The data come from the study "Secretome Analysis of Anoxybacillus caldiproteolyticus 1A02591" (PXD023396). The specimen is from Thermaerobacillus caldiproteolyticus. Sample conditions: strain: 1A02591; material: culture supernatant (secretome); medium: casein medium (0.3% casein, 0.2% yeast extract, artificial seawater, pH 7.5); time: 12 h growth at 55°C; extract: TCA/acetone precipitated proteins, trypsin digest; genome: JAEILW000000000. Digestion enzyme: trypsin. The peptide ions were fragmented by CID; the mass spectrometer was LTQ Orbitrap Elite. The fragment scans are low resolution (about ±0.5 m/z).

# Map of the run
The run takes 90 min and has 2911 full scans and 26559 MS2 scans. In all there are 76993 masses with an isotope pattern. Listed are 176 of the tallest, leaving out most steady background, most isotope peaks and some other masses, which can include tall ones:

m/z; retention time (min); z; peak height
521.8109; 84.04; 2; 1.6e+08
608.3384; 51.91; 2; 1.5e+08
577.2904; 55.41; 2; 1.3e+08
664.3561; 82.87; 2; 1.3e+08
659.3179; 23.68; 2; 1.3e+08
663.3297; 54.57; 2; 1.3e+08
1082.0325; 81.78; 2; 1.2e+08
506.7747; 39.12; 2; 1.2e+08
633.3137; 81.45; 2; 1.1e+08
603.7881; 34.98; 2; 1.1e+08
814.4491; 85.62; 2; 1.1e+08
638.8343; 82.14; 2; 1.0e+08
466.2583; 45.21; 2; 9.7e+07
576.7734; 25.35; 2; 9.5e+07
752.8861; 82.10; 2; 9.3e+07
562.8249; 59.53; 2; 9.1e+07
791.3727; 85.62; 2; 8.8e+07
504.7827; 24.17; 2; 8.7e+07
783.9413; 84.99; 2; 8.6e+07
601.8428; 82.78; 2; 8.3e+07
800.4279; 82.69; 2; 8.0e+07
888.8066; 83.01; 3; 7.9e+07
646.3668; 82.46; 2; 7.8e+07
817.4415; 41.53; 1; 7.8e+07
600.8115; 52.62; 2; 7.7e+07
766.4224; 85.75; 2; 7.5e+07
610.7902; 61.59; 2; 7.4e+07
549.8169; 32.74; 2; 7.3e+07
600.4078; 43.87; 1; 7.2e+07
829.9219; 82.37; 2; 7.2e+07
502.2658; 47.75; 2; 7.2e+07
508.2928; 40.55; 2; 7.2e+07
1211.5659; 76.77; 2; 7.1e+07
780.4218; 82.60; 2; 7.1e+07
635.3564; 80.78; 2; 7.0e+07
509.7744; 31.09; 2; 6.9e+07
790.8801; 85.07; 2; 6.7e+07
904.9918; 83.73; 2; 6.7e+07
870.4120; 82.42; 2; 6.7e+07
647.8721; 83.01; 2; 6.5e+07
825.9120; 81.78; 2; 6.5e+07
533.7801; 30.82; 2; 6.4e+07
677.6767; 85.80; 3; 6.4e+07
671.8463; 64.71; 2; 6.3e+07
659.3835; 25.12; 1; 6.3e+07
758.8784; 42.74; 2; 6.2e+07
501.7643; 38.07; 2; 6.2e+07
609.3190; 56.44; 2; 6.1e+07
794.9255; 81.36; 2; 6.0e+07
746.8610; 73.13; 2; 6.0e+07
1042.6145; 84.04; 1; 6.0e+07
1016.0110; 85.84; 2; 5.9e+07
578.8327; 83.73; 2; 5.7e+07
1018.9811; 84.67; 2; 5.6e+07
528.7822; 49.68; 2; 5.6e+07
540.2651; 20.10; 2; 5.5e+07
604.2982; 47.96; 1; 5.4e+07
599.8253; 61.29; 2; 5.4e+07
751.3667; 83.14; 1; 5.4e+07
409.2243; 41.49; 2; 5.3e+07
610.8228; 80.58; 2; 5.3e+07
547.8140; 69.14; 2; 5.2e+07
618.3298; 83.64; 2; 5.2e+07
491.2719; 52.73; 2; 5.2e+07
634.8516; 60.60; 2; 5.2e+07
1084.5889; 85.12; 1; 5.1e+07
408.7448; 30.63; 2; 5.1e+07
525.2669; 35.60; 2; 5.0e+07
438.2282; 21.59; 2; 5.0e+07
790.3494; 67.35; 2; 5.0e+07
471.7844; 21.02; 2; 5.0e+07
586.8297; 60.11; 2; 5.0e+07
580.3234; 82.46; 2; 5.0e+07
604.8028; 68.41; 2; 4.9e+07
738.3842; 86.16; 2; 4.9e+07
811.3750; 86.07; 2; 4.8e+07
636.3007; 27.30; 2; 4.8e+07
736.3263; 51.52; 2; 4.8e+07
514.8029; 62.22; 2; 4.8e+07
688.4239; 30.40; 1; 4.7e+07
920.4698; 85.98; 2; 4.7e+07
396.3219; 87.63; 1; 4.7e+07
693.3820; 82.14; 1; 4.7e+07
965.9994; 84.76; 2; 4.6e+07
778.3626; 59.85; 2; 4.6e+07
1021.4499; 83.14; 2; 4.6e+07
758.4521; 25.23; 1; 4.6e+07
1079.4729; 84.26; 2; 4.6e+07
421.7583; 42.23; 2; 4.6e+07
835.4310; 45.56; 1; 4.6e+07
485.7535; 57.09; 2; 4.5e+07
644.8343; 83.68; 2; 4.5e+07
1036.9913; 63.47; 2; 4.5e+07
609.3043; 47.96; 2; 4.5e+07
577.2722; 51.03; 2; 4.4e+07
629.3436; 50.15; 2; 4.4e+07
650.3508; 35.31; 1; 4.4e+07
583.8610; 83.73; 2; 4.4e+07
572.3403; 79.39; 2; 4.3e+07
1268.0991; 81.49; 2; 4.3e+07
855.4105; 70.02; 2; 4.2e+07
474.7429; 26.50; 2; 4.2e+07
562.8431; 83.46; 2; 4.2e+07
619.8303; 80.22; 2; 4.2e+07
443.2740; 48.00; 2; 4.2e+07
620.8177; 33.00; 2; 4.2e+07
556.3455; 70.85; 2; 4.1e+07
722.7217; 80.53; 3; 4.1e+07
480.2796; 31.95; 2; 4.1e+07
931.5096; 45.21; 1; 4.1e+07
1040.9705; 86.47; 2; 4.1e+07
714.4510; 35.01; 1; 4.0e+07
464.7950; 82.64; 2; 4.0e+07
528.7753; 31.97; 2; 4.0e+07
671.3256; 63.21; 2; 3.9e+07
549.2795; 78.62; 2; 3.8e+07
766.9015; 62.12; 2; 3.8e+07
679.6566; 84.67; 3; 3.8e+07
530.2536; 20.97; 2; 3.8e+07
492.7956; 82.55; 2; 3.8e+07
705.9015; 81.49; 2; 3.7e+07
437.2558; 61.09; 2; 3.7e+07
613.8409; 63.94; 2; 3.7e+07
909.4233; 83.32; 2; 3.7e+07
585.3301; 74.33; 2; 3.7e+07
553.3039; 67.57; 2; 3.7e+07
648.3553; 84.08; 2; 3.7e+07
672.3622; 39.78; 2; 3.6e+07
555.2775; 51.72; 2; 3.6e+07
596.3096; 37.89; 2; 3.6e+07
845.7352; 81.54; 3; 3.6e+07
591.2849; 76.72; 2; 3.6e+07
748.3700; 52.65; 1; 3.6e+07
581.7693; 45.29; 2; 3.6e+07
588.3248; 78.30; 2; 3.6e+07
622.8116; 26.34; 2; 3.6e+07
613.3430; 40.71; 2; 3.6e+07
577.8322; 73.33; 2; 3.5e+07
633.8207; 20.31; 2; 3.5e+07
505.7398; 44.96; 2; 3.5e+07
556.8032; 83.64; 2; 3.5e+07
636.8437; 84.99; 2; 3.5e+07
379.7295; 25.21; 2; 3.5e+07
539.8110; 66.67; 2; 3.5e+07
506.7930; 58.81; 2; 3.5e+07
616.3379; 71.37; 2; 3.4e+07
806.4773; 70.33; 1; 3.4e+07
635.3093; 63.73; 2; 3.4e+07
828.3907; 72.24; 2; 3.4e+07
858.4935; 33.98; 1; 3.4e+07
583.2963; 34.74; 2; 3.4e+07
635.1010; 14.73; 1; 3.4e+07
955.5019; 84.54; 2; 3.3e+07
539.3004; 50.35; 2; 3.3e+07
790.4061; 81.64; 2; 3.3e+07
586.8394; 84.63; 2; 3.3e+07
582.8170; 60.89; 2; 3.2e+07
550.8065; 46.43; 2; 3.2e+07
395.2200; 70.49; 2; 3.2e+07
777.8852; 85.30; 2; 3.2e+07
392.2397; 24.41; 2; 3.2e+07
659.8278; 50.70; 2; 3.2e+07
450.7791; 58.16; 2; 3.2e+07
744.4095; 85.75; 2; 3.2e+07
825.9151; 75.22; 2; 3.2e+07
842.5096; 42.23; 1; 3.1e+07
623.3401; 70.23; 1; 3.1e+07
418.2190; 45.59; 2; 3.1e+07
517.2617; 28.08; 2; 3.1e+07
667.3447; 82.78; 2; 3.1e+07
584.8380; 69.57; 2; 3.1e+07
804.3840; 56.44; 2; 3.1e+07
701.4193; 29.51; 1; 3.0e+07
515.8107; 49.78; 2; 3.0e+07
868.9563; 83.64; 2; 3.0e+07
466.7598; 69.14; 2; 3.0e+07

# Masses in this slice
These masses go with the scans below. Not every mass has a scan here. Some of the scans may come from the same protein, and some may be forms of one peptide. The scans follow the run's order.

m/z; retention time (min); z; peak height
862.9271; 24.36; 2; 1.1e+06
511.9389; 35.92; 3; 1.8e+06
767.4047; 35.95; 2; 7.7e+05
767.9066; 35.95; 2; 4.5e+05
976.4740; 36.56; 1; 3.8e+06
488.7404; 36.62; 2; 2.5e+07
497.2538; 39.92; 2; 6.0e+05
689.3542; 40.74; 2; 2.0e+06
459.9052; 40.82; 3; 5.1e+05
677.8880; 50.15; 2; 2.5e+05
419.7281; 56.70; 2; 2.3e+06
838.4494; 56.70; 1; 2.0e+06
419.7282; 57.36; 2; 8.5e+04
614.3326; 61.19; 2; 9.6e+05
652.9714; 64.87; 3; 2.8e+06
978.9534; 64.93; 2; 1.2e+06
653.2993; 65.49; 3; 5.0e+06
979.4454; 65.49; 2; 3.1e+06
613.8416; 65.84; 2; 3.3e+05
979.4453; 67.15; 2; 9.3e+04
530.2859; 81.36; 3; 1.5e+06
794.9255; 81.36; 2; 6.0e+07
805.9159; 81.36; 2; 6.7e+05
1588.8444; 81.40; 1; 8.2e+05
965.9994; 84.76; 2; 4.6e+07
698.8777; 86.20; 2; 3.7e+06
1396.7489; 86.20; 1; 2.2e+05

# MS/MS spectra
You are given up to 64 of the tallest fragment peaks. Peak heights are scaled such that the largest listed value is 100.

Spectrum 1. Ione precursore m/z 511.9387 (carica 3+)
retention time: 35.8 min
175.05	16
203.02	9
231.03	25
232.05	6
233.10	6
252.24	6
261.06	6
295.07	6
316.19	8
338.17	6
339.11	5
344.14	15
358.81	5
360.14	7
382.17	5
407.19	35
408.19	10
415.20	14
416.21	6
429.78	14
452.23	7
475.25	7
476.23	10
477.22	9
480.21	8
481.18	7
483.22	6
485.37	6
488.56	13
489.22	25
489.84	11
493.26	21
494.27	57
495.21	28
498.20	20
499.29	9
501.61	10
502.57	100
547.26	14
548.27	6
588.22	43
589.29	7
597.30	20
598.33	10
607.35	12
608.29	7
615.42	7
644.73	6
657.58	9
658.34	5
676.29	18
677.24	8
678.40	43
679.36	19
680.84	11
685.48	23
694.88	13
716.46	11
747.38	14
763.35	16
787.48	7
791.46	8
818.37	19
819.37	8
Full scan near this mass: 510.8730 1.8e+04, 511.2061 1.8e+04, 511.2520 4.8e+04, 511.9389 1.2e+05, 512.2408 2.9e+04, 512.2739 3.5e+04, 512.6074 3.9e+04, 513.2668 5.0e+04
Matched peaks:
* 494.27 = y(9)++
* 588.22 = y(5) or b(10)++
* 685.48 = b(12)-H2O++
* 818.37 = b(7)
* 676.29 = b(5)
* 747.38 = b(6)
* 429.78 = y(8)++
* 547.26 = b(4)
* 716.46 = y(6)
* 819.37 = b(7) isotope
* 677.24 = b(5) isotope
* 787.48 = y(7)
* 475.25 = y(4)
* 360.14 = y(3)
* 548.27 = b(4) isotope
* 485.37 = y(9)-H2O++
* 644.73 = b(11)++
* 358.81 = y(6)++
Candidate sequences:
  RFNEEAAKLDNVK - firm, 99%

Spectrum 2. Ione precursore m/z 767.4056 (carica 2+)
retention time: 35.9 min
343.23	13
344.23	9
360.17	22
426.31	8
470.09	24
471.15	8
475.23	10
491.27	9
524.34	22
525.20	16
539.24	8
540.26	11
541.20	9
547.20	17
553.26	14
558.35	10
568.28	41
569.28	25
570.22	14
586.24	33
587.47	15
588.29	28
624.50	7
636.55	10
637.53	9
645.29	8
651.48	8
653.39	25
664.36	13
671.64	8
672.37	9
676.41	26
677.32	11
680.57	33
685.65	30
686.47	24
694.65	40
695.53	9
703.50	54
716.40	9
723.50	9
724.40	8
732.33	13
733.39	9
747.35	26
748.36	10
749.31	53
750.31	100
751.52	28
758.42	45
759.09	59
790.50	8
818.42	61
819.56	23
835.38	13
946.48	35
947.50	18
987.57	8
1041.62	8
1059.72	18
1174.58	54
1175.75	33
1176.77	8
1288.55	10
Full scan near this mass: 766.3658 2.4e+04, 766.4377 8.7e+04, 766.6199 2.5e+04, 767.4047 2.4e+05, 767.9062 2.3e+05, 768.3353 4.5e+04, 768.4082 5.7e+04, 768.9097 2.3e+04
The same neutral mass as scan 1, in a different charge state and at about the same time. Recurring here: that scan's b(4), b(5), b(6), b(7), y(3), y(4) and y(6).
Matched peaks:
* 818.42 = b(7)
* 1174.58 = b(10)
* 758.42 = precursor-H2O++
* 694.65 = b(12)++
* 946.48 = b(8)
* 1175.75 = b(10) isotope
* 588.29 = y(5)
* 747.35 = b(6)
* 676.41 = b(5)
* 819.56 = b(7) isotope
* 360.17 = y(3)
* 947.50 = b(8) isotope
* 547.20 = b(4)
* 343.23 = y(3)-NH3
* 677.32 = b(5) isotope
* 475.23 = y(4)
* 748.36 = b(6) isotope
* 1288.55 = b(11)
* 716.40 = y(6)
* 987.57 = y(9)
* 1041.62 = b(9)-H2O
Candidate sequences:
  RFNEEAAKLDNVK - firm, 99%

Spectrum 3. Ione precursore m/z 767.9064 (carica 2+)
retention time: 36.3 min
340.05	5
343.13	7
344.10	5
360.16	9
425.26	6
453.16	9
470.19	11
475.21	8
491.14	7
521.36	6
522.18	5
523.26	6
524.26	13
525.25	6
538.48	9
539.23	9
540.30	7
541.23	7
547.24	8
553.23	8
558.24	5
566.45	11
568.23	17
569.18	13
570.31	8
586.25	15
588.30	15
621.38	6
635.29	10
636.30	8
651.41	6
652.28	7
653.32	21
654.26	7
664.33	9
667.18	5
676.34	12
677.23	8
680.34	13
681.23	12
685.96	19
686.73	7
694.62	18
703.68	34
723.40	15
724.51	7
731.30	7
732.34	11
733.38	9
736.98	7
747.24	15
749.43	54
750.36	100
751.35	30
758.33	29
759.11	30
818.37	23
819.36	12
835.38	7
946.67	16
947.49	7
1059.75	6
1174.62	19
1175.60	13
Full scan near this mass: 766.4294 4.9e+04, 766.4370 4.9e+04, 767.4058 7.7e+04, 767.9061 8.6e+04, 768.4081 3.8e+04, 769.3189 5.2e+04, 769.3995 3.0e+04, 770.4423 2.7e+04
Matched peaks:
* 758.33 = precursor-H2O++
* 818.37 = b(7)
* 1174.62 = b(10)
* 747.24 = b(6)
* 588.30 = y(5)
* 1175.60 = b(10) isotope
* 819.36 = b(7) isotope
* 676.34 = b(5)
* 360.16 = y(3)
* 475.21 = y(4)
* 547.24 = b(4)
* 343.13 = y(3)-NH3
Candidate sequences:
  RFNEEAAKLDNVK selected as M+1 - firm, 99%

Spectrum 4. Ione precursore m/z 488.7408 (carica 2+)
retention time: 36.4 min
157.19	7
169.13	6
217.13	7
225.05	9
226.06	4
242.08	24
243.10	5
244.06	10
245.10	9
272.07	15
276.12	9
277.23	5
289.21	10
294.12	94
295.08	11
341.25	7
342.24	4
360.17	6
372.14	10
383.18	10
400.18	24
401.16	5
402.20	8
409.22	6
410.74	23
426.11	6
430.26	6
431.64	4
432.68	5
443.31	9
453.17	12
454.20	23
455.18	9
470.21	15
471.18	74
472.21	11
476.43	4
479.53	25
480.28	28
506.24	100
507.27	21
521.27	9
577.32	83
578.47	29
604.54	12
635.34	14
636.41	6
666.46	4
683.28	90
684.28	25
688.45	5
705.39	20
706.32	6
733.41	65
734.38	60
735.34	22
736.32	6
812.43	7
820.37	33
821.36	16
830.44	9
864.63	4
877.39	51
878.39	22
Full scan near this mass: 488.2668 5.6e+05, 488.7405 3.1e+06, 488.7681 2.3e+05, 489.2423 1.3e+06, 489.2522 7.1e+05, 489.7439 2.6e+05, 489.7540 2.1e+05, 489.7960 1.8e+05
Matched peaks:
* 506.24 = y(4)
* 294.12 = y(2)
* 683.28 = b(7)
* 577.32 = y(5)
* 471.18 = b(5)
* 877.39 = y(8)
* 820.37 = y(7)
* 578.47 = y(5) isotope
* 684.28 = b(7) isotope
* 400.18 = b(4)
* 454.20 = b(5)-NH3
* 410.74 = y(7)++
* 878.39 = y(8) isotope
* 507.27 = y(4) isotope
* 705.39 = y(6)
* 821.36 = y(7) isotope
* 272.07 = b(3)
* 453.17 = b(5)-H2O
* 472.21 = b(5) isotope
* 244.06 = a(3)
* 372.14 = a(4)
* 289.21 = y(5)++
* 383.18 = b(4)-NH3
* 455.18 = b(5)-NH3 isotope
* 830.44 = b(8)
* 276.12 = y(2)-H2O
* 812.43 = b(8)-H2O
* 157.19 = b(2)
* 706.32 = y(6) isotope
* 409.22 = y(3)
* 401.16 = b(4) isotope
Candidate sequences:
  VGDQAPDFK - firm, 99%

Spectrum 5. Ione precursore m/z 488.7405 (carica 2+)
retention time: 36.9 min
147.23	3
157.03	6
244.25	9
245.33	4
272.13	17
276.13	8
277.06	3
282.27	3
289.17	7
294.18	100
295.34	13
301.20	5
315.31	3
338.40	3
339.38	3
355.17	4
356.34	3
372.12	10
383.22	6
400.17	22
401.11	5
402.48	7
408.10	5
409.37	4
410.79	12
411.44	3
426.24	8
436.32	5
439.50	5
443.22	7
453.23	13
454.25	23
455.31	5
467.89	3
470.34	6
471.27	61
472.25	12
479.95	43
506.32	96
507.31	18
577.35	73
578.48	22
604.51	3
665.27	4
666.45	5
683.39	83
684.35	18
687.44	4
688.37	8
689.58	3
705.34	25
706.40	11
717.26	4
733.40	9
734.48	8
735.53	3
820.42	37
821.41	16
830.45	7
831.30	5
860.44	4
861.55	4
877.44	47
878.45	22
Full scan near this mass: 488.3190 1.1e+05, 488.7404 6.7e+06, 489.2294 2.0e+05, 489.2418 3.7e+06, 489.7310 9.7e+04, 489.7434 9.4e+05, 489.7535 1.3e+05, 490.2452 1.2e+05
The same precursor as scan 4. Shared peaks include scan 4's y(3), y(4), y(5), y(5)++, y(6), y(7), y(7)++ and y(8).
Matched peaks:
* 294.18 = y(2)
* 506.32 = y(4)
* 683.39 = b(7)
* 577.35 = y(5)
* 471.27 = b(5)
* 877.44 = y(8)
* 479.95 = precursor-H2O++
* 820.42 = y(7)
* 705.34 = y(6)
* 454.25 = b(5)-NH3
* 878.45 = y(8) isotope
* 400.17 = b(4)
* 578.48 = y(5) isotope
* 507.31 = y(4) isotope
* 684.35 = b(7) isotope
* 272.13 = b(3)
* 821.41 = y(7) isotope
* 453.23 = b(5)-H2O
* 410.79 = y(7)++
* 472.25 = b(5) isotope
* 706.40 = y(6) isotope
* 244.25 = a(3)
* 276.13 = y(2)-H2O
* 688.37 = y(6)-NH3
* 830.45 = b(8)
* 289.17 = y(5)++
* 443.22 = a(5)
* 383.22 = b(4)-NH3
* 455.31 = b(5)-NH3 isotope
* 401.11 = b(4) isotope
* 831.30 = b(8) isotope
* 665.27 = b(7)-H2O
* 409.37 = y(3)
* 687.44 = y(6)-H2O
* 860.44 = y(8)-NH3
* 147.23 = y(1)
Candidate sequences:
  VGDQAPDFK - firm, 99%

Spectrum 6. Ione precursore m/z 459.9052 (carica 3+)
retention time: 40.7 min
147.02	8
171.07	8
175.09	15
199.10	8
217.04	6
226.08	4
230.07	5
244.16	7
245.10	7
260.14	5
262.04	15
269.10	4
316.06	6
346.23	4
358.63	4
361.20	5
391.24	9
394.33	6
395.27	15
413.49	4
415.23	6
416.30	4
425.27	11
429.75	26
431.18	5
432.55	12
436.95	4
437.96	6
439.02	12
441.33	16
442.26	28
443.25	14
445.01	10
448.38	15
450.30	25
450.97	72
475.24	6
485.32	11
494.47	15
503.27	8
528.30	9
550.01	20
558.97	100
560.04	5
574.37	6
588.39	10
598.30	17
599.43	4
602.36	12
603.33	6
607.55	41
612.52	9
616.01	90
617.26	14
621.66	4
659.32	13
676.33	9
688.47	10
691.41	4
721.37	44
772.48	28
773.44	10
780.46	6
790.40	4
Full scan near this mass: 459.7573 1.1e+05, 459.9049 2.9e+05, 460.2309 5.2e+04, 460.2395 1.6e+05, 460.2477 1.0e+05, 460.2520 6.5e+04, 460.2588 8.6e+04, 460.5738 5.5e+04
Against scan 1, the neutral mass is about 156.10 Da lighter. The peaks in common include scan 1's y(4), y(6)++, y(8)++ and y(9)++. Moved by the same mass: scan 1's b(4) to 391.24 (b(3) here).
Matched peaks:
* 558.97 = y(10)++
* 616.01 = y(11)++
* 429.75 = y(8)++
* 494.47 = y(9)++
* 262.04 = b(2)
* 588.39 = y(5)
* 391.24 = b(3)
* 503.27 = b(4)-NH3
* 147.02 = y(1)
* 245.10 = b(2)-NH3
* 244.16 = b(2)-H2O
* 394.33 = y(7)++
* 475.24 = y(4)
* 358.63 = y(6)++
* 790.40 = b(7)
Candidate sequences:
  FNEEAAKLDNVK - firm, 99%

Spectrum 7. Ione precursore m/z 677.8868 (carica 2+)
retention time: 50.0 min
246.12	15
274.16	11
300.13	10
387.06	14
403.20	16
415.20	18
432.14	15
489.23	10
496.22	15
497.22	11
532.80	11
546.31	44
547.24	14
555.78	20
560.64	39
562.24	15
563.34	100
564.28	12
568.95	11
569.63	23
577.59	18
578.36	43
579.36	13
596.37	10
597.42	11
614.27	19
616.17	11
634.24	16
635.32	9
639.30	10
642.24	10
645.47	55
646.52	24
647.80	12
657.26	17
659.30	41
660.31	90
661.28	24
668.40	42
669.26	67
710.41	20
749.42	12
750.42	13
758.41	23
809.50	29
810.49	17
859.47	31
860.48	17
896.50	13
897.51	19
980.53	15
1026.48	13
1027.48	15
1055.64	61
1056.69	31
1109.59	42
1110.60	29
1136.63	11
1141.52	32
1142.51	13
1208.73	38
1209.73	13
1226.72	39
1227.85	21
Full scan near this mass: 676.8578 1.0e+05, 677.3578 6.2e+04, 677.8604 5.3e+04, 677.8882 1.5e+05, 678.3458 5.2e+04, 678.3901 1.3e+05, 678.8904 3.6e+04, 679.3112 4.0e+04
Matched peaks:
* 669.26 = precursor-H2O++
* 1055.64 = y(10)
* 645.47 = y(6)
* 546.31 = y(5)
* 1109.59 = b(11)
* 1226.72 = y(12)
* 1208.73 = b(12)
* 859.47 = y(8)
* 1056.69 = y(10) isotope
* 1110.60 = b(11) isotope
* 809.50 = b(8)
* 646.52 = y(6) isotope
* 758.41 = y(7)
* 1227.85 = y(12) isotope
* 710.41 = b(7)
* 860.48 = y(8) isotope
* 810.49 = b(8) isotope
* 496.22 = b(5)
* 246.12 = y(2)
* 980.53 = b(10)
* 547.24 = y(5) isotope
* 1209.73 = b(12) isotope
* 597.42 = b(6)
* 489.23 = y(4)
* 300.13 = b(3)
Candidate sequences:
  KGNPVTLVGNEVK - firm, 99%

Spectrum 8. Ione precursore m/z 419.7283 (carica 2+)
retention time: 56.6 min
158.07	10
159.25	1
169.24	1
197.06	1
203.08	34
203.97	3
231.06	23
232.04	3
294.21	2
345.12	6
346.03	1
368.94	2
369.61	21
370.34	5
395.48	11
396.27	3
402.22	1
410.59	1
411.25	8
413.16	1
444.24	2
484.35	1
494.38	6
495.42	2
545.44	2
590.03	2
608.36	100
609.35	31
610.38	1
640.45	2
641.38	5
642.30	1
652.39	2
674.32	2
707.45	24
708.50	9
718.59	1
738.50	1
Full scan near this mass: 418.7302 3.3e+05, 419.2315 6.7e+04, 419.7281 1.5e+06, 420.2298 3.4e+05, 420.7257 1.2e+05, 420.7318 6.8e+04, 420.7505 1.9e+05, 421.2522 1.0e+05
Matched peaks:
* 608.36 = y(5)
* 203.08 = a(2)
* 609.35 = y(5) isotope
* 707.45 = y(6)
* 231.06 = b(2)
* 395.48 = y(3)
* 708.50 = y(6) isotope
* 345.12 = b(3)
* 494.38 = y(4)
* 444.24 = b(4)
* 495.42 = y(4) isotope
Candidate sequences:
  MVNVTFK - firm, 99%

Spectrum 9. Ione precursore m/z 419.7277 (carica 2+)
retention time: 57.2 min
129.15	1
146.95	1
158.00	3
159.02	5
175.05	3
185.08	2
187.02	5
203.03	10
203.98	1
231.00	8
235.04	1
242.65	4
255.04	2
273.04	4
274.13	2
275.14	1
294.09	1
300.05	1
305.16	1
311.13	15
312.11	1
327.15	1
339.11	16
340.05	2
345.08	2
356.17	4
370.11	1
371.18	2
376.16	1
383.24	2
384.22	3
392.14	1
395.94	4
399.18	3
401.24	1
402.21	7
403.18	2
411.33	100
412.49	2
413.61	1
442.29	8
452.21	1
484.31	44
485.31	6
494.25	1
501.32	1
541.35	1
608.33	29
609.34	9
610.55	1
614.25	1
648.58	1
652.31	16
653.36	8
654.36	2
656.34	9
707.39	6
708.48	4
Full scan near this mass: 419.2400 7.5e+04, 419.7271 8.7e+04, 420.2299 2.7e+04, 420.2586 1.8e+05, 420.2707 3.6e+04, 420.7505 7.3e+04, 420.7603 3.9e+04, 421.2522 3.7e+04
The same precursor as scan 8. The peaks in common include that scan's b(2), y(5) and y(6).
Matched peaks:
* 608.33 = y(5)
* 203.03 = a(2)
* 609.34 = y(5) isotope
* 231.00 = b(2)
* 707.39 = y(6)
Candidate sequences:
  MVNVTFK - good, 90%

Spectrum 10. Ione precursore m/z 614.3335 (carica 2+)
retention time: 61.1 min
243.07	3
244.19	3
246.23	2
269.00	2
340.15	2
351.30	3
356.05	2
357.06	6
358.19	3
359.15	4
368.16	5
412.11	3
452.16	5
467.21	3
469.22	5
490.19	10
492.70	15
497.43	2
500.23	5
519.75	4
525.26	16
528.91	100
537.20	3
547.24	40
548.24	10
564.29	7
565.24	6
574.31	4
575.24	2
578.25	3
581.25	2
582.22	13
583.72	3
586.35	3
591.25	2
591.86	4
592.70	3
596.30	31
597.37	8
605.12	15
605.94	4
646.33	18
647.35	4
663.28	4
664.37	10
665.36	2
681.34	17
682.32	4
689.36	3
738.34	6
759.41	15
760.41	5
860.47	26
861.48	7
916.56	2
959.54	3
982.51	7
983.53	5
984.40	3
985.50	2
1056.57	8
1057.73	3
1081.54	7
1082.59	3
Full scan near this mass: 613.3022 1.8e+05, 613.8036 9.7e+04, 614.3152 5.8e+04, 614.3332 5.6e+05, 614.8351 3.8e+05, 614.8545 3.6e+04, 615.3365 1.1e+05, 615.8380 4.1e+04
Against scan 7, the neutral mass is about 127.11 Da lighter. Recurring here: that scan's y(2). Shifted by that mass: that scan's b(11) to 982.51 (b(10) here), b(12) to 1081.54 (b(11) here).
Matched peaks:
* 528.91 = y(10)++
* 547.24 = y(5)
* 860.47 = y(8)
* 646.33 = y(6)
* 681.34 = b(7)
* 605.12 = precursor-H2O++
* 759.41 = y(7)
* 582.22 = b(6)
* 490.19 = y(4)
* 548.24 = y(5) isotope
* 664.37 = b(7)-NH3
* 1056.57 = y(10)
* 564.29 = b(6)-H2O
* 861.48 = y(8) isotope
* 1081.54 = b(11)
* 982.51 = b(10)
* 738.34 = b(8)
* 452.16 = b(5)-NH3
* 368.16 = b(4)
* 469.22 = b(5)
* 760.41 = y(7) isotope
* 983.53 = b(10) isotope
* 682.32 = b(7) isotope
* 647.35 = y(6) isotope
* 663.28 = b(7)-H2O
* 959.54 = y(9)
* 1082.59 = b(11) isotope
* 1057.73 = y(10) isotope
* 340.15 = a(4)
* 246.23 = y(2)
* 269.00 = b(3)
* 665.36 = b(7)-NH3 isotope
Candidate sequences:
  GNPVTLVGN(+0.98)EVK - good, 95%

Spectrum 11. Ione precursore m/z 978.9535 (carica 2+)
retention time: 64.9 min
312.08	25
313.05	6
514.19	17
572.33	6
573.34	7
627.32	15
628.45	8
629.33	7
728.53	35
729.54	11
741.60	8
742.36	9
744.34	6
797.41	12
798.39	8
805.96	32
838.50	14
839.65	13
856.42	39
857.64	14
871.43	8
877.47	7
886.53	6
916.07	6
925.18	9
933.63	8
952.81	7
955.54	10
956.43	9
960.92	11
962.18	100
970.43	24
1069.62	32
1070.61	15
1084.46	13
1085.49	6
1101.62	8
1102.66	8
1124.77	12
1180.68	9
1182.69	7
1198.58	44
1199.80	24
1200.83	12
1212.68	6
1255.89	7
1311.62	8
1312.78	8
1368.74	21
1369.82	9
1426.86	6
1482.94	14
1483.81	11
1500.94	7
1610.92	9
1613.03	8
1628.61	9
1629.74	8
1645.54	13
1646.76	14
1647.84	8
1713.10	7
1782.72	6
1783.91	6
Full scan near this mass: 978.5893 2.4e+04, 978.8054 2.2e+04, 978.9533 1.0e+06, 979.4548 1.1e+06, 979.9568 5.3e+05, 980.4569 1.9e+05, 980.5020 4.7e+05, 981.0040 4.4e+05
Matched peaks:
* 1198.58 = y(10)
* 856.42 = y(7)
* 728.53 = y(6)
* 805.96 = y(15)++
* 1069.62 = y(9)
* 312.08 = y(2)
* 1368.74 = y(12)
* 514.19 = y(4)
* 627.32 = y(5)
* 1070.61 = y(9) isotope
* 838.50 = y(7)-H2O
* 1482.94 = y(13)
* 1645.54 = b(15)
* 1084.46 = b(10)-NH3
* 1483.81 = y(13) isotope
* 729.54 = y(6) isotope
* 955.54 = y(8)
* 742.36 = b(7)-NH3
* 1628.61 = b(15)-NH3
* 1610.92 = y(15)
* 1369.82 = y(12) isotope
* 1180.68 = y(10)-H2O
* 871.43 = b(8)-NH3
* 1311.62 = y(11)
* 1629.74 = b(15)-NH3 isotope
* 1312.78 = y(11) isotope
* 628.45 = y(5) isotope
* 1101.62 = b(10)
* 1783.91 = b(16) isotope
* 1782.72 = b(16)
* 1212.68 = b(11)-NH3
* 572.33 = b(5)-NH3
* 1085.49 = b(10)-NH3 isotope
Candidate sequences:
  WC(+57.02)GANGIENVQTLSDHR - firm, 99%

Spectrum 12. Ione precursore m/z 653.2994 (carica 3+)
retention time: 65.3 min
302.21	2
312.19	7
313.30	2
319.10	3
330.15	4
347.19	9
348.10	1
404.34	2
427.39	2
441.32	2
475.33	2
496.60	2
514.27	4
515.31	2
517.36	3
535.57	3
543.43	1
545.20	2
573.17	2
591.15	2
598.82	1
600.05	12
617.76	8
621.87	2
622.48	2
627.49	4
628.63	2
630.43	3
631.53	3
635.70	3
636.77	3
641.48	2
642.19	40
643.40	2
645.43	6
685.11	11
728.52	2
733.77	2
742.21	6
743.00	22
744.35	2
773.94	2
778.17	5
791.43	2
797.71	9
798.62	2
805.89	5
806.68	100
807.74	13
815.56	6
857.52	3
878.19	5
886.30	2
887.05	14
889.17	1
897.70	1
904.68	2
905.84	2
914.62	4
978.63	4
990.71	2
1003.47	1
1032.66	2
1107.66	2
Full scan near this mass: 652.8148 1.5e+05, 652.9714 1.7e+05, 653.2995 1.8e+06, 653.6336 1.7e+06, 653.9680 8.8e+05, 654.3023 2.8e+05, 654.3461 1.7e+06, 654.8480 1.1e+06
Compared with scan 11, the neutral mass is about 0.98 Da heavier. Shared peaks include scan 11's y(2), y(4) and y(5).
Matched peaks:
* 806.68 = y(15)++
* 600.05 = y(10)++
* 685.11 = y(12)++
* 797.71 = y(15)-H2O++
* 347.19 = b(2)
* 312.19 = y(2)
* 778.17 = y(14)++
* 514.27 = y(4)
* 627.49 = y(5)
* 319.10 = a(2)
* 535.57 = y(9)++
* 475.33 = b(4)
* 404.34 = b(3)
* 628.63 = y(5) isotope
* 515.31 = y(4) isotope
Candidate sequences:
  WC(+57.02)GAN(+0.98)GIENVQTLSDHR - good, 95%

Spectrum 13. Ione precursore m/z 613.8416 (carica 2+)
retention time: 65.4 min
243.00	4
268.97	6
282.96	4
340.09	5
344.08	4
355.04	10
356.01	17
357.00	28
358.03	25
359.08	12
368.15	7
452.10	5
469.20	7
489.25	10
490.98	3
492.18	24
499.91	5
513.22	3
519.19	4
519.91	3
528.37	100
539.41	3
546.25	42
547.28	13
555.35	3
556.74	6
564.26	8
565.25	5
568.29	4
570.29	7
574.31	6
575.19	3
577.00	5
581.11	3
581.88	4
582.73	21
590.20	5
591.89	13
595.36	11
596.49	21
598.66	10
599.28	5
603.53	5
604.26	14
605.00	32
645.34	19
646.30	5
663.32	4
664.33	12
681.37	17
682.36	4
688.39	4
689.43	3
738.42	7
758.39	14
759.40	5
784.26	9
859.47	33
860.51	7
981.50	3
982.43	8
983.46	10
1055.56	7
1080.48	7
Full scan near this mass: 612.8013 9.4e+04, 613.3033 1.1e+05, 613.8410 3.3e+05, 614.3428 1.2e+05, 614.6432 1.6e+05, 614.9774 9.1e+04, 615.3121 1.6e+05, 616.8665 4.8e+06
Against scan 10, the neutral mass is about 0.98 Da lighter. Shared peaks include that scan's b(3), b(4), b(5), b(7) and b(8).
Matched peaks:
* 528.37 = y(10)++
* 546.25 = y(5)
* 859.47 = y(8)
* 605.00 = precursor-H2O++
* 645.34 = y(6)
* 681.37 = b(7)
* 758.39 = y(7)
* 547.28 = y(5) isotope
* 664.33 = b(7)-NH3
* 489.25 = y(4)
* 564.26 = b(6)-H2O
* 368.15 = b(4)
* 469.20 = b(5)
* 738.42 = b(8)
* 1080.48 = b(11)
* 1055.56 = y(10)
* 860.51 = y(8) isotope
* 268.97 = b(3)
* 646.30 = y(6) isotope
* 340.09 = a(4)
* 759.40 = y(7) isotope
* 663.32 = b(7)-H2O
* 682.36 = b(7) isotope
* 981.50 = b(10)
Candidate sequences:
  GNPVTLVGNEVK - firm, 99%

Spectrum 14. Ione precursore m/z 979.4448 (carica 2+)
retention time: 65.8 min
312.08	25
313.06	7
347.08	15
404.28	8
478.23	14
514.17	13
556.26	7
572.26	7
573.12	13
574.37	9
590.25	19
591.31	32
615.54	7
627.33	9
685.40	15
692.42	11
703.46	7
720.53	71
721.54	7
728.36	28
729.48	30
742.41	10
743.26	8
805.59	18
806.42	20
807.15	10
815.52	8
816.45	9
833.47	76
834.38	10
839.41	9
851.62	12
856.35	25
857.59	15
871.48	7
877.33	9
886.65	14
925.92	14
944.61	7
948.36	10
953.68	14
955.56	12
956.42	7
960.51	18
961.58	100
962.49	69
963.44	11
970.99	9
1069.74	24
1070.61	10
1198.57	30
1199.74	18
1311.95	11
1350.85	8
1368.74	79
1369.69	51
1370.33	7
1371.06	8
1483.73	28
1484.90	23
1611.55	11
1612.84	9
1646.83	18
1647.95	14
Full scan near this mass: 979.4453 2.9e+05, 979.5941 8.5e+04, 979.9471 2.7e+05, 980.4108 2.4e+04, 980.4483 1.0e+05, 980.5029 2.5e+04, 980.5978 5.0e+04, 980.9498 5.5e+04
Same neutral mass as scan 12, at another charge and at about the same time. The peaks in common include scan 12's b(2), b(3), y(2), y(4), y(5) and y(15)++.
Matched peaks:
* 1368.74 = y(12)
* 1369.69 = y(12) isotope
* 1198.57 = y(10)
* 728.36 = y(6)
* 1483.73 = y(13)
* 856.35 = y(7)
* 312.08 = y(2)
* 1484.90 = y(13) isotope
* 806.42 = y(15)++
* 590.25 = b(5)
* 1646.83 = b(15)
* 1199.74 = y(10) isotope
* 347.08 = b(2)
* 886.65 = y(16)++
* 478.23 = y(8)++
* 1647.95 = b(15) isotope
* 573.12 = b(5)-NH3
* 514.17 = y(4)
* 955.56 = y(8)
* 742.41 = y(13)++ or b(7)-H2O
* 839.41 = y(7)-NH3
* 627.33 = y(5)
* 404.28 = b(3)
* 956.42 = y(8) isotope
* 572.26 = b(5)-H2O
* 871.48 = b(8)-H2O
Candidate sequences:
  WC(+57.02)GAN(+0.98)GIENVQTLSDHR - firm, 99%

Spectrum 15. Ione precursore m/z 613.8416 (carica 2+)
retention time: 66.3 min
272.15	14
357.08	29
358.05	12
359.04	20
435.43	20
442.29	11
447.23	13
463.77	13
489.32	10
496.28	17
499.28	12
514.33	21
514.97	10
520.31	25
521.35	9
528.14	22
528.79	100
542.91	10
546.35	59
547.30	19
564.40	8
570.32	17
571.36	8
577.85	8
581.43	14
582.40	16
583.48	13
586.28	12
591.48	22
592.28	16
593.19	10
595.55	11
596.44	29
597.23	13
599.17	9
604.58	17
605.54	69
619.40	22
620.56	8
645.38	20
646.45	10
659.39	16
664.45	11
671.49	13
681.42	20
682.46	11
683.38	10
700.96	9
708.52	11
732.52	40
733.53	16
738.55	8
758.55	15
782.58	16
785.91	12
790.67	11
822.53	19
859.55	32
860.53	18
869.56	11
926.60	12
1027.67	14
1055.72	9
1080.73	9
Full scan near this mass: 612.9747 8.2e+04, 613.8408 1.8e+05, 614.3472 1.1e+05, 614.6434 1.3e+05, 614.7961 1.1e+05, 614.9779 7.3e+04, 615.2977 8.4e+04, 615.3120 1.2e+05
The same precursor as scan 13. Shared peaks include that scan's b(8), y(4), y(5), y(6), y(7), y(8), y(10) and y(10)++.
Matched peaks:
* 528.79 = y(10)++
* 546.35 = y(5)
* 859.55 = y(8)
* 681.42 = b(7)
* 645.38 = y(6)
* 547.30 = y(5) isotope
* 860.53 = y(8) isotope
* 582.40 = b(6)
* 758.55 = y(7)
* 664.45 = b(7)-NH3
* 682.46 = b(7) isotope
* 646.45 = y(6) isotope
* 489.32 = y(4)
* 1055.72 = y(10)
* 738.55 = b(8)
* 564.40 = b(6)-H2O
Candidate sequences:
  GNPVTLVGNEVK - firm, 99%

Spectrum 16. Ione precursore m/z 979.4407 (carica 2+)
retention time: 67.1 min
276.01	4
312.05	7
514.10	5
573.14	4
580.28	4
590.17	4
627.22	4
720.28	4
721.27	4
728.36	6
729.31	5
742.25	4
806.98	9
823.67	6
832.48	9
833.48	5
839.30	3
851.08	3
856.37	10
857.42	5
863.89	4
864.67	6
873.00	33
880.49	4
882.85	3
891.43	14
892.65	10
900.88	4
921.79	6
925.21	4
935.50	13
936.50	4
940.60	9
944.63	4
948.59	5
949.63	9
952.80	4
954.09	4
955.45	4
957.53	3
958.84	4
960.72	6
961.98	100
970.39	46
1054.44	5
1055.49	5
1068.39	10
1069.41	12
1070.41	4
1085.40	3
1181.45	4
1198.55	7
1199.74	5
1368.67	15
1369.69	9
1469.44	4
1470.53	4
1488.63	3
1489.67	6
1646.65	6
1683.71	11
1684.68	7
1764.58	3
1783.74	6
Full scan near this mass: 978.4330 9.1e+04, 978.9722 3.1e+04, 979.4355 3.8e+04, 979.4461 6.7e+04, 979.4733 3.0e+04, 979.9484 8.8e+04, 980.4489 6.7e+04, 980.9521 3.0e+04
The same precursor as scan 14. The peaks in common include that scan's y(2), y(4), y(5), y(6), y(7), y(8), y(10) and y(12).
Matched peaks:
* 970.39 = precursor-H2O++
* 1368.67 = y(12)
* 1069.41 = y(9)
* 856.37 = y(7)
* 1369.69 = y(12) isotope
* 312.05 = y(2)
* 1198.55 = y(10)
* 728.36 = y(6)
* 1783.74 = b(16)
* 1646.65 = b(15)
* 857.42 = y(7) isotope
* 1199.74 = y(10) isotope
* 514.10 = y(4)
* 573.14 = b(5)-NH3
* 590.17 = b(5)
* 1181.45 = y(10)-NH3
* 955.45 = y(8)
* 627.22 = y(5)
* 742.25 = b(7)-H2O
* 1070.41 = y(9) isotope
* 839.30 = y(7)-NH3
* 1085.40 = b(10)-NH3
Candidate sequences:
  WC(+57.02)GAN(+0.98)GIENVQTLSDHR - firm, 98%

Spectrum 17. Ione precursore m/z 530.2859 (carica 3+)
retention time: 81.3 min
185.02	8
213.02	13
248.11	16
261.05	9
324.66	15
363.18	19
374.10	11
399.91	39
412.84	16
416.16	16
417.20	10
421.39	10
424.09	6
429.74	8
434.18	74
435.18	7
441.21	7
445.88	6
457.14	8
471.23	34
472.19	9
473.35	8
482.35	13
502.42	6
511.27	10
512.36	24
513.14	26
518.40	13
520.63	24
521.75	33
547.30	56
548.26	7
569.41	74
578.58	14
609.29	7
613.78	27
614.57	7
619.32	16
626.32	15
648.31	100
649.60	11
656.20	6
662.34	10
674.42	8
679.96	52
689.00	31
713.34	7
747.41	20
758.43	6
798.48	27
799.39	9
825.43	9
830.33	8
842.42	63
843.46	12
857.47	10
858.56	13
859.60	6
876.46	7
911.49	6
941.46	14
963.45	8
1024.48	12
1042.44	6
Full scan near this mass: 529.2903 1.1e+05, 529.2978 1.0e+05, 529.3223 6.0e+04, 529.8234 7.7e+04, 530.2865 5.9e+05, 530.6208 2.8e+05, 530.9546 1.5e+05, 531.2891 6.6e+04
Matched peaks:
* 648.31 = y(6)
* 434.18 = y(4)
* 569.41 = b(11)-H2O++
* 842.42 = b(8)
* 547.30 = y(5)
* 679.96 = y(13)-H2O++
* 471.23 = b(9)++
* 521.75 = b(10)++
* 689.00 = y(13)++
* 613.78 = b(12)++
* 513.14 = b(5)
* 747.41 = y(7)
* 363.18 = y(3)
* 248.11 = y(2)
* 412.84 = b(8)-H2O++
* 416.16 = y(4)-H2O
* 324.66 = y(6)++
* 626.32 = b(6)
* 941.46 = b(9)
* 578.58 = b(11)++
* 482.35 = y(9)++
* 213.02 = b(2)
* 843.46 = b(8) isotope
* 1024.48 = b(10)-H2O
* 374.10 = y(7)++
* 662.34 = b(13)-H2O++
* 429.74 = y(8)-H2O++
* 963.45 = y(9)
* 435.18 = y(4) isotope
* 876.46 = y(8)
* 609.29 = b(6)-NH3
* 548.26 = y(5) isotope
* 713.34 = b(7)
* 1042.44 = b(10)
Candidate sequences:
  VLANDLSEVTLADTK - firm, 99%

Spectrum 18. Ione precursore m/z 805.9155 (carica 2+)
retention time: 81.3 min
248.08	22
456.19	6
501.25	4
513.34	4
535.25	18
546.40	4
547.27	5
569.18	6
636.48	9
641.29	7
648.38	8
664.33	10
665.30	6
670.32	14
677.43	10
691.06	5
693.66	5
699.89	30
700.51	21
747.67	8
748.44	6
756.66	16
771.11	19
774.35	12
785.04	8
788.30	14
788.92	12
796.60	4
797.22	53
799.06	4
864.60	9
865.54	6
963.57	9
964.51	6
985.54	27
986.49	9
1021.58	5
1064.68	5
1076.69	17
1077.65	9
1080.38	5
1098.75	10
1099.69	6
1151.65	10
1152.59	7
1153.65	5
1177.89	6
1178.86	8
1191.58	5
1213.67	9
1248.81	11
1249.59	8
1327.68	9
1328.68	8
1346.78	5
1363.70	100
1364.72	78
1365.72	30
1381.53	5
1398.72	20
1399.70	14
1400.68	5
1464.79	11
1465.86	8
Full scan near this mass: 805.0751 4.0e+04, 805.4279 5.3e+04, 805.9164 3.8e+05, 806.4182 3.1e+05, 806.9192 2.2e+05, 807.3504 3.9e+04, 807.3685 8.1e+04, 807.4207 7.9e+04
Against scan 17, this peptide measures about 21.98 Da heavier. The peaks in common include scan 17's b(5), y(2), y(5) and y(6). Shifted by that mass, divided by the ion's charge: that scan's b(8) to 864.60, b(9) to 963.57, b(10) to 1064.68, y(9) to 985.54, y(13)++ to 699.89.
Matched peaks:
* 1363.70 = b(13)
* 1364.72 = b(13) isotope
* 797.22 = precursor-H2O++
* 699.89 = y(13)++
* 985.54 = y(9)
* 248.08 = y(2)
* 1398.72 = y(13)
* 756.66 = y(14)++
* 1399.70 = y(13) isotope
* 1248.81 = b(12)
* 1464.79 = b(14)
* 664.33 = y(12)++
* 1098.75 = y(10)
* 1213.67 = y(11)
* 986.49 = y(9) isotope
* 963.57 = b(9)
* 864.60 = b(8)
* 1327.68 = y(12)
* 1465.86 = b(14) isotope
* 747.67 = y(14)-H2O++ or y(7)
* 1328.68 = y(12) isotope
* 648.38 = y(6)
* 964.51 = b(9) isotope
* 1099.69 = y(10) isotope
* 1346.78 = b(13)-NH3
* 691.06 = y(13)-H2O++
* 547.27 = y(5)
* 1064.68 = b(10)
* 513.34 = b(5)
Candidate sequences:
  VLANDLSEVTLADTK, carrying a sodium ion in place of a proton (+21.982 Da) at an undetermined site - good, 90%

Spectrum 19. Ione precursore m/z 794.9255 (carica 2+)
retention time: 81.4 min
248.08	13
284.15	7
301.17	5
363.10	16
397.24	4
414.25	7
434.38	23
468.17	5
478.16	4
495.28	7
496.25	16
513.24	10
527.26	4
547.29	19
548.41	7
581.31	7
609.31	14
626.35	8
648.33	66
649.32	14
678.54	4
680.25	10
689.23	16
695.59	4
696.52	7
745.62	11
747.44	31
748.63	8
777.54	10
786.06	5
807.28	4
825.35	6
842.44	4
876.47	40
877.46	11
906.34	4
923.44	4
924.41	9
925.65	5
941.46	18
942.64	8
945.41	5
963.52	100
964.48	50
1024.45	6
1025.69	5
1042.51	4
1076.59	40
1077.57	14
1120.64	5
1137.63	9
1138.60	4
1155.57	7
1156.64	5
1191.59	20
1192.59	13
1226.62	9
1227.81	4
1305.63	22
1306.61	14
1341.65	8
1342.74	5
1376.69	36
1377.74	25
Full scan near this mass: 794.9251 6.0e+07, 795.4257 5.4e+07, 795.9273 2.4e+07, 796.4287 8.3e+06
The same neutral mass as scan 17, at another charge and at about the same time. Recurring here: that scan's y(2), y(3), y(4), y(5), y(6), y(7), y(8) and y(9).
Matched peaks:
* 963.52 = y(9)
* 648.33 = y(6)
* 964.48 = y(9) isotope
* 876.47 = y(8)
* 1076.59 = y(10)
* 1376.69 = y(13)
* 747.44 = y(7)
* 1377.74 = y(13) isotope
* 434.38 = y(4)
* 1305.63 = y(12)
* 1191.59 = y(11)
* 547.29 = y(5)
* 941.46 = b(9)
* 496.25 = b(5)-NH3
* 363.10 = y(3)
* 1077.57 = y(10) isotope
* 1306.61 = y(12) isotope
* 649.32 = y(6) isotope
* 609.31 = b(6)-NH3
* 248.08 = y(2)
* 1192.59 = y(11) isotope
* 877.46 = y(8) isotope
* 745.62 = y(14)++
* 513.24 = b(5)
* 924.41 = b(9)-NH3
* 1137.63 = b(11)-H2O
* 1226.62 = b(12)
* 626.35 = b(6)
* 748.63 = y(7) isotope
* 942.64 = b(9) isotope
* 1341.65 = b(13)
* 495.28 = b(5)-H2O
* 548.41 = y(5) isotope
* 284.15 = b(3)
* 1155.57 = b(11)
* 825.35 = b(8)-NH3
* 1024.45 = b(10)-H2O
* 1342.74 = b(13) isotope
* 1156.64 = b(11) isotope
* 786.06 = precursor-H2O++
* 945.41 = y(9)-H2O
* 1227.81 = b(12) isotope
* 923.44 = b(9)-H2O
* 1042.51 = b(10)
* 842.44 = b(8)
Candidate sequences:
  VLANDLSEVTLADTK - firm, 99%

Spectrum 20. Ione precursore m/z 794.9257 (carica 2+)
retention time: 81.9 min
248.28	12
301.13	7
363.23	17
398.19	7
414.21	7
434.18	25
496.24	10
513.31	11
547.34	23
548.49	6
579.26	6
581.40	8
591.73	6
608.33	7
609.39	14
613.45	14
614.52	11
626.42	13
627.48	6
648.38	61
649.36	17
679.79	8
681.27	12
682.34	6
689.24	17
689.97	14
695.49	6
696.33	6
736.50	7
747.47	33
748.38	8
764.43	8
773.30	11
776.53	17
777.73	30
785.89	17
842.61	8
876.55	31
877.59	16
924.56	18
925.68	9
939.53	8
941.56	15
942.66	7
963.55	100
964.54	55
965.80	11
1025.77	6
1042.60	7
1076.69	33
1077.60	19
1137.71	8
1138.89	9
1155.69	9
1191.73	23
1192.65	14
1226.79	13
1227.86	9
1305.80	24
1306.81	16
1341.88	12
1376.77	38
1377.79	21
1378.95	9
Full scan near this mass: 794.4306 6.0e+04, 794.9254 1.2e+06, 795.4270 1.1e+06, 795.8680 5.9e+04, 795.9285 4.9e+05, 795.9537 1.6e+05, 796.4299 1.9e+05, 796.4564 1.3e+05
Same precursor as scan 19. The peaks in common include scan 19's y(6), y(7), y(8), y(9), y(10), y(11), y(12) and y(13).
Matched peaks:
* 963.55 = y(9)
* 648.38 = y(6)
* 964.54 = y(9) isotope
* 1376.77 = y(13)
* 747.47 = y(7)
* 1076.69 = y(10)
* 876.55 = y(8)
* 434.18 = y(4)
* 1305.80 = y(12)
* 547.34 = y(5)
* 1191.73 = y(11)
* 1377.79 = y(13) isotope
* 1077.60 = y(10) isotope
* 924.56 = b(9)-NH3
* 363.23 = y(3)
* 785.89 = precursor-H2O++
* 649.36 = y(6) isotope
* 877.59 = y(8) isotope
* 1306.81 = y(12) isotope
* 941.56 = b(9)
* 609.39 = b(6)-NH3
* 1192.65 = y(11) isotope
* 1226.79 = b(12)
* 626.42 = b(6)
* 248.28 = y(2)
* 1341.88 = b(13)
* 513.31 = b(5)
* 496.24 = b(5)-NH3
* 1227.86 = b(12) isotope
* 925.68 = b(9)-NH3 isotope
* 1155.69 = b(11)
* 842.61 = b(8)
* 1137.71 = b(11)-H2O
* 748.38 = y(7) isotope
* 1042.60 = b(10)
* 736.50 = y(14)-H2O++
* 608.33 = b(6)-H2O
* 942.66 = b(9) isotope
* 398.19 = b(4)
* 695.49 = b(7)-H2O
* 548.49 = y(5) isotope
* 627.48 = b(6) isotope
Candidate sequences:
  VLANDLSEVTLADTK - firm, 99%

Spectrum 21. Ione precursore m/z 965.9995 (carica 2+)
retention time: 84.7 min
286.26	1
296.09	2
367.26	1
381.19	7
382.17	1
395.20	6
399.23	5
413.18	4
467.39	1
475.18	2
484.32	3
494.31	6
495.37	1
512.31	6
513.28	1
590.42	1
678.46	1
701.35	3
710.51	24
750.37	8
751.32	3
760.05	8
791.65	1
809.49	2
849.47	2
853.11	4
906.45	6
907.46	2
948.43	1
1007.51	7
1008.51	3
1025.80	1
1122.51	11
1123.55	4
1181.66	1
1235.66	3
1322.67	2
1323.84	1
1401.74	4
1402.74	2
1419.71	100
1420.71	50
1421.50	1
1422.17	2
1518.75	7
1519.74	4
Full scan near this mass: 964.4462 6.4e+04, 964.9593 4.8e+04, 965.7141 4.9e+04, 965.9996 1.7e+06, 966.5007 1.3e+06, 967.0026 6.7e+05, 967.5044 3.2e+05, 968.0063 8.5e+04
Matched peaks:
* 1419.71 = y(13)
* 1420.71 = y(13) isotope
* 710.51 = y(13)++
* 1122.51 = y(10)
* 750.37 = y(6)
* 760.05 = y(14)++
* 1007.51 = y(9)
* 1518.75 = y(14)
* 512.31 = b(5)
* 494.31 = b(5)-H2O
* 906.45 = y(8)
* 395.20 = b(4)-H2O
* 1519.74 = y(14) isotope
* 413.18 = b(4)
* 853.11 = y(16)++
* 1401.74 = y(13)-H2O
* 1123.55 = y(10) isotope
* 1008.51 = y(9) isotope
* 1235.66 = y(11)
* 484.32 = a(5)
* 751.32 = y(6) isotope
* 701.35 = y(13)-H2O++
* 1322.67 = y(12)
* 849.47 = y(7)
* 907.46 = y(8) isotope
* 513.28 = b(5) isotope
* 495.37 = b(5)-H2O isotope
* 590.42 = y(5)
* 286.26 = a(3)
* 678.46 = b(7)-H2O
Candidate sequences:
  LISVVPSLDTGVC(+57.02)DAQTR - firm, 99%

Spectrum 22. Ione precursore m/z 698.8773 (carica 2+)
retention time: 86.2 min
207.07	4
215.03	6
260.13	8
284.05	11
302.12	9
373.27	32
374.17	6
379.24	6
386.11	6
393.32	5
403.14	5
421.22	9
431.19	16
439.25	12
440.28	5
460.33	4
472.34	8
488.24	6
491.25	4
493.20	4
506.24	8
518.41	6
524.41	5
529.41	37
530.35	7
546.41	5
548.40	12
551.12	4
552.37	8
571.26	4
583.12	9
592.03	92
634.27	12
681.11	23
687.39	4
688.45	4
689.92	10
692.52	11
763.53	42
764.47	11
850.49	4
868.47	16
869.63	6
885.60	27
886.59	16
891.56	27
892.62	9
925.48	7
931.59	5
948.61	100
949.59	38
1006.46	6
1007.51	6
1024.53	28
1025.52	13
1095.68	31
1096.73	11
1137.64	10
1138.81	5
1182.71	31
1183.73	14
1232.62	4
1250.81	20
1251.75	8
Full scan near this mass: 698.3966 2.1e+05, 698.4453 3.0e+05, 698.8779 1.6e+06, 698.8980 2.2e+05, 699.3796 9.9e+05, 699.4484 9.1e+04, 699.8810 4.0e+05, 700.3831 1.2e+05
Matched peaks:
* 948.61 = y(9)
* 592.03 = y(11)++
* 763.53 = y(7)
* 949.59 = y(9) isotope
* 529.41 = y(5)
* 373.27 = y(3)
* 1095.68 = y(10)
* 1182.71 = y(11)
* 1024.53 = b(10)
* 891.56 = y(8)
* 1250.81 = b(12)
* 868.47 = b(8)
* 431.19 = b(4)-H2O
* 1183.73 = y(11) isotope
* 1025.52 = b(10) isotope
* 548.40 = y(10)++
* 634.27 = b(6)
* 692.52 = y(6)
* 764.47 = y(7) isotope
* 284.05 = b(3)-H2O
* 1096.73 = y(10) isotope
* 1137.64 = b(11)
* 689.92 = precursor-H2O++
* 892.62 = y(8) isotope
* 302.12 = b(3)
* 421.22 = a(4)
* 583.12 = y(11)-H2O++
* 1251.75 = b(12) isotope
* 472.34 = y(4)
* 260.13 = y(2)
* 506.24 = b(5)
* 925.48 = b(9)
* 530.35 = y(5) isotope
* 1007.51 = b(10)-NH3
* 374.17 = y(3) isotope
* 869.63 = b(8) isotope
* 215.03 = b(2)
* 1006.46 = b(10)-H2O
* 488.24 = b(5)-H2O
* 1138.81 = b(11) isotope
* 931.59 = y(9)-NH3
* 687.39 = b(7)-H2O
* 850.49 = b(8)-H2O
* 1232.62 = b(12)-H2O
Candidate sequences:
  DVSFGQAYGVLIK - firm, 99%

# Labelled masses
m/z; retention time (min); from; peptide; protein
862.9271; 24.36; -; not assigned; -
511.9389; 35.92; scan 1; RFNEEAAKLDNVK; tpx
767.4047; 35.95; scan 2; RFNEEAAKLDNVK; tpx
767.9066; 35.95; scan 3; RFNEEAAKLDNVK selected as M+1; tpx
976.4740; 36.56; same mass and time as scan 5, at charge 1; VGDQAPDFK; tpx
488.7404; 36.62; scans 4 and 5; VGDQAPDFK; tpx
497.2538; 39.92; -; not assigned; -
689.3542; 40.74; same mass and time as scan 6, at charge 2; FNEEAAKLDNVK; tpx
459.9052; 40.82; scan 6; FNEEAAKLDNVK; tpx
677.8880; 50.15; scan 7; KGNPVTLVGNEVK; tpx
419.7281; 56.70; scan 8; MVNVTFK; tpx
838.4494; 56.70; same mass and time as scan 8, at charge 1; MVNVTFK; tpx
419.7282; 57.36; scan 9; MVNVTFK; tpx
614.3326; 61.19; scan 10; GNPVTLVGN(+0.98)EVK; tpx
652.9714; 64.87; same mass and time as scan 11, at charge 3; WC(+57.02)GANGIENVQTLSDHR; tpx
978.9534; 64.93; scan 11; WC(+57.02)GANGIENVQTLSDHR; tpx
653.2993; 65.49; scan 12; WC(+57.02)GAN(+0.98)GIENVQTLSDHR; tpx
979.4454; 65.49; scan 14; WC(+57.02)GAN(+0.98)GIENVQTLSDHR; tpx
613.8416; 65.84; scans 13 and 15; GNPVTLVGNEVK; tpx
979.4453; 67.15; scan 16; WC(+57.02)GAN(+0.98)GIENVQTLSDHR; tpx
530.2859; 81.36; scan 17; VLANDLSEVTLADTK; tpx
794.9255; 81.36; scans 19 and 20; VLANDLSEVTLADTK; tpx
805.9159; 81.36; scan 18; VLANDLSEVTLADTK with a sodium ion in place of a proton (+21.982 Da); the site is not settled; tpx
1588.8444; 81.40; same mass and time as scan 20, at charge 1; VLANDLSEVTLADTK; tpx
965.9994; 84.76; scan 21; LISVVPSLDTGVC(+57.02)DAQTR; tpx
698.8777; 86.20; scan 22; DVSFGQAYGVLIK; tpx
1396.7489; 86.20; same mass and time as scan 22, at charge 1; DVSFGQAYGVLIK; tpx

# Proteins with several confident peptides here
- Scans 1, 2, 3, 4, 5, 6, 7, 8, 9, 10, 11, 12, 13, 14, 15, 16, 17, 18, 19, 20, 21 and 22: 10 peptides of Thiol peroxidase (tpx, A0A7V9Z4D3, Thermaerobacillus caldiproteolyticus). These scans cover residues 1-43, 48-78 and 93-122 of its 166 residues.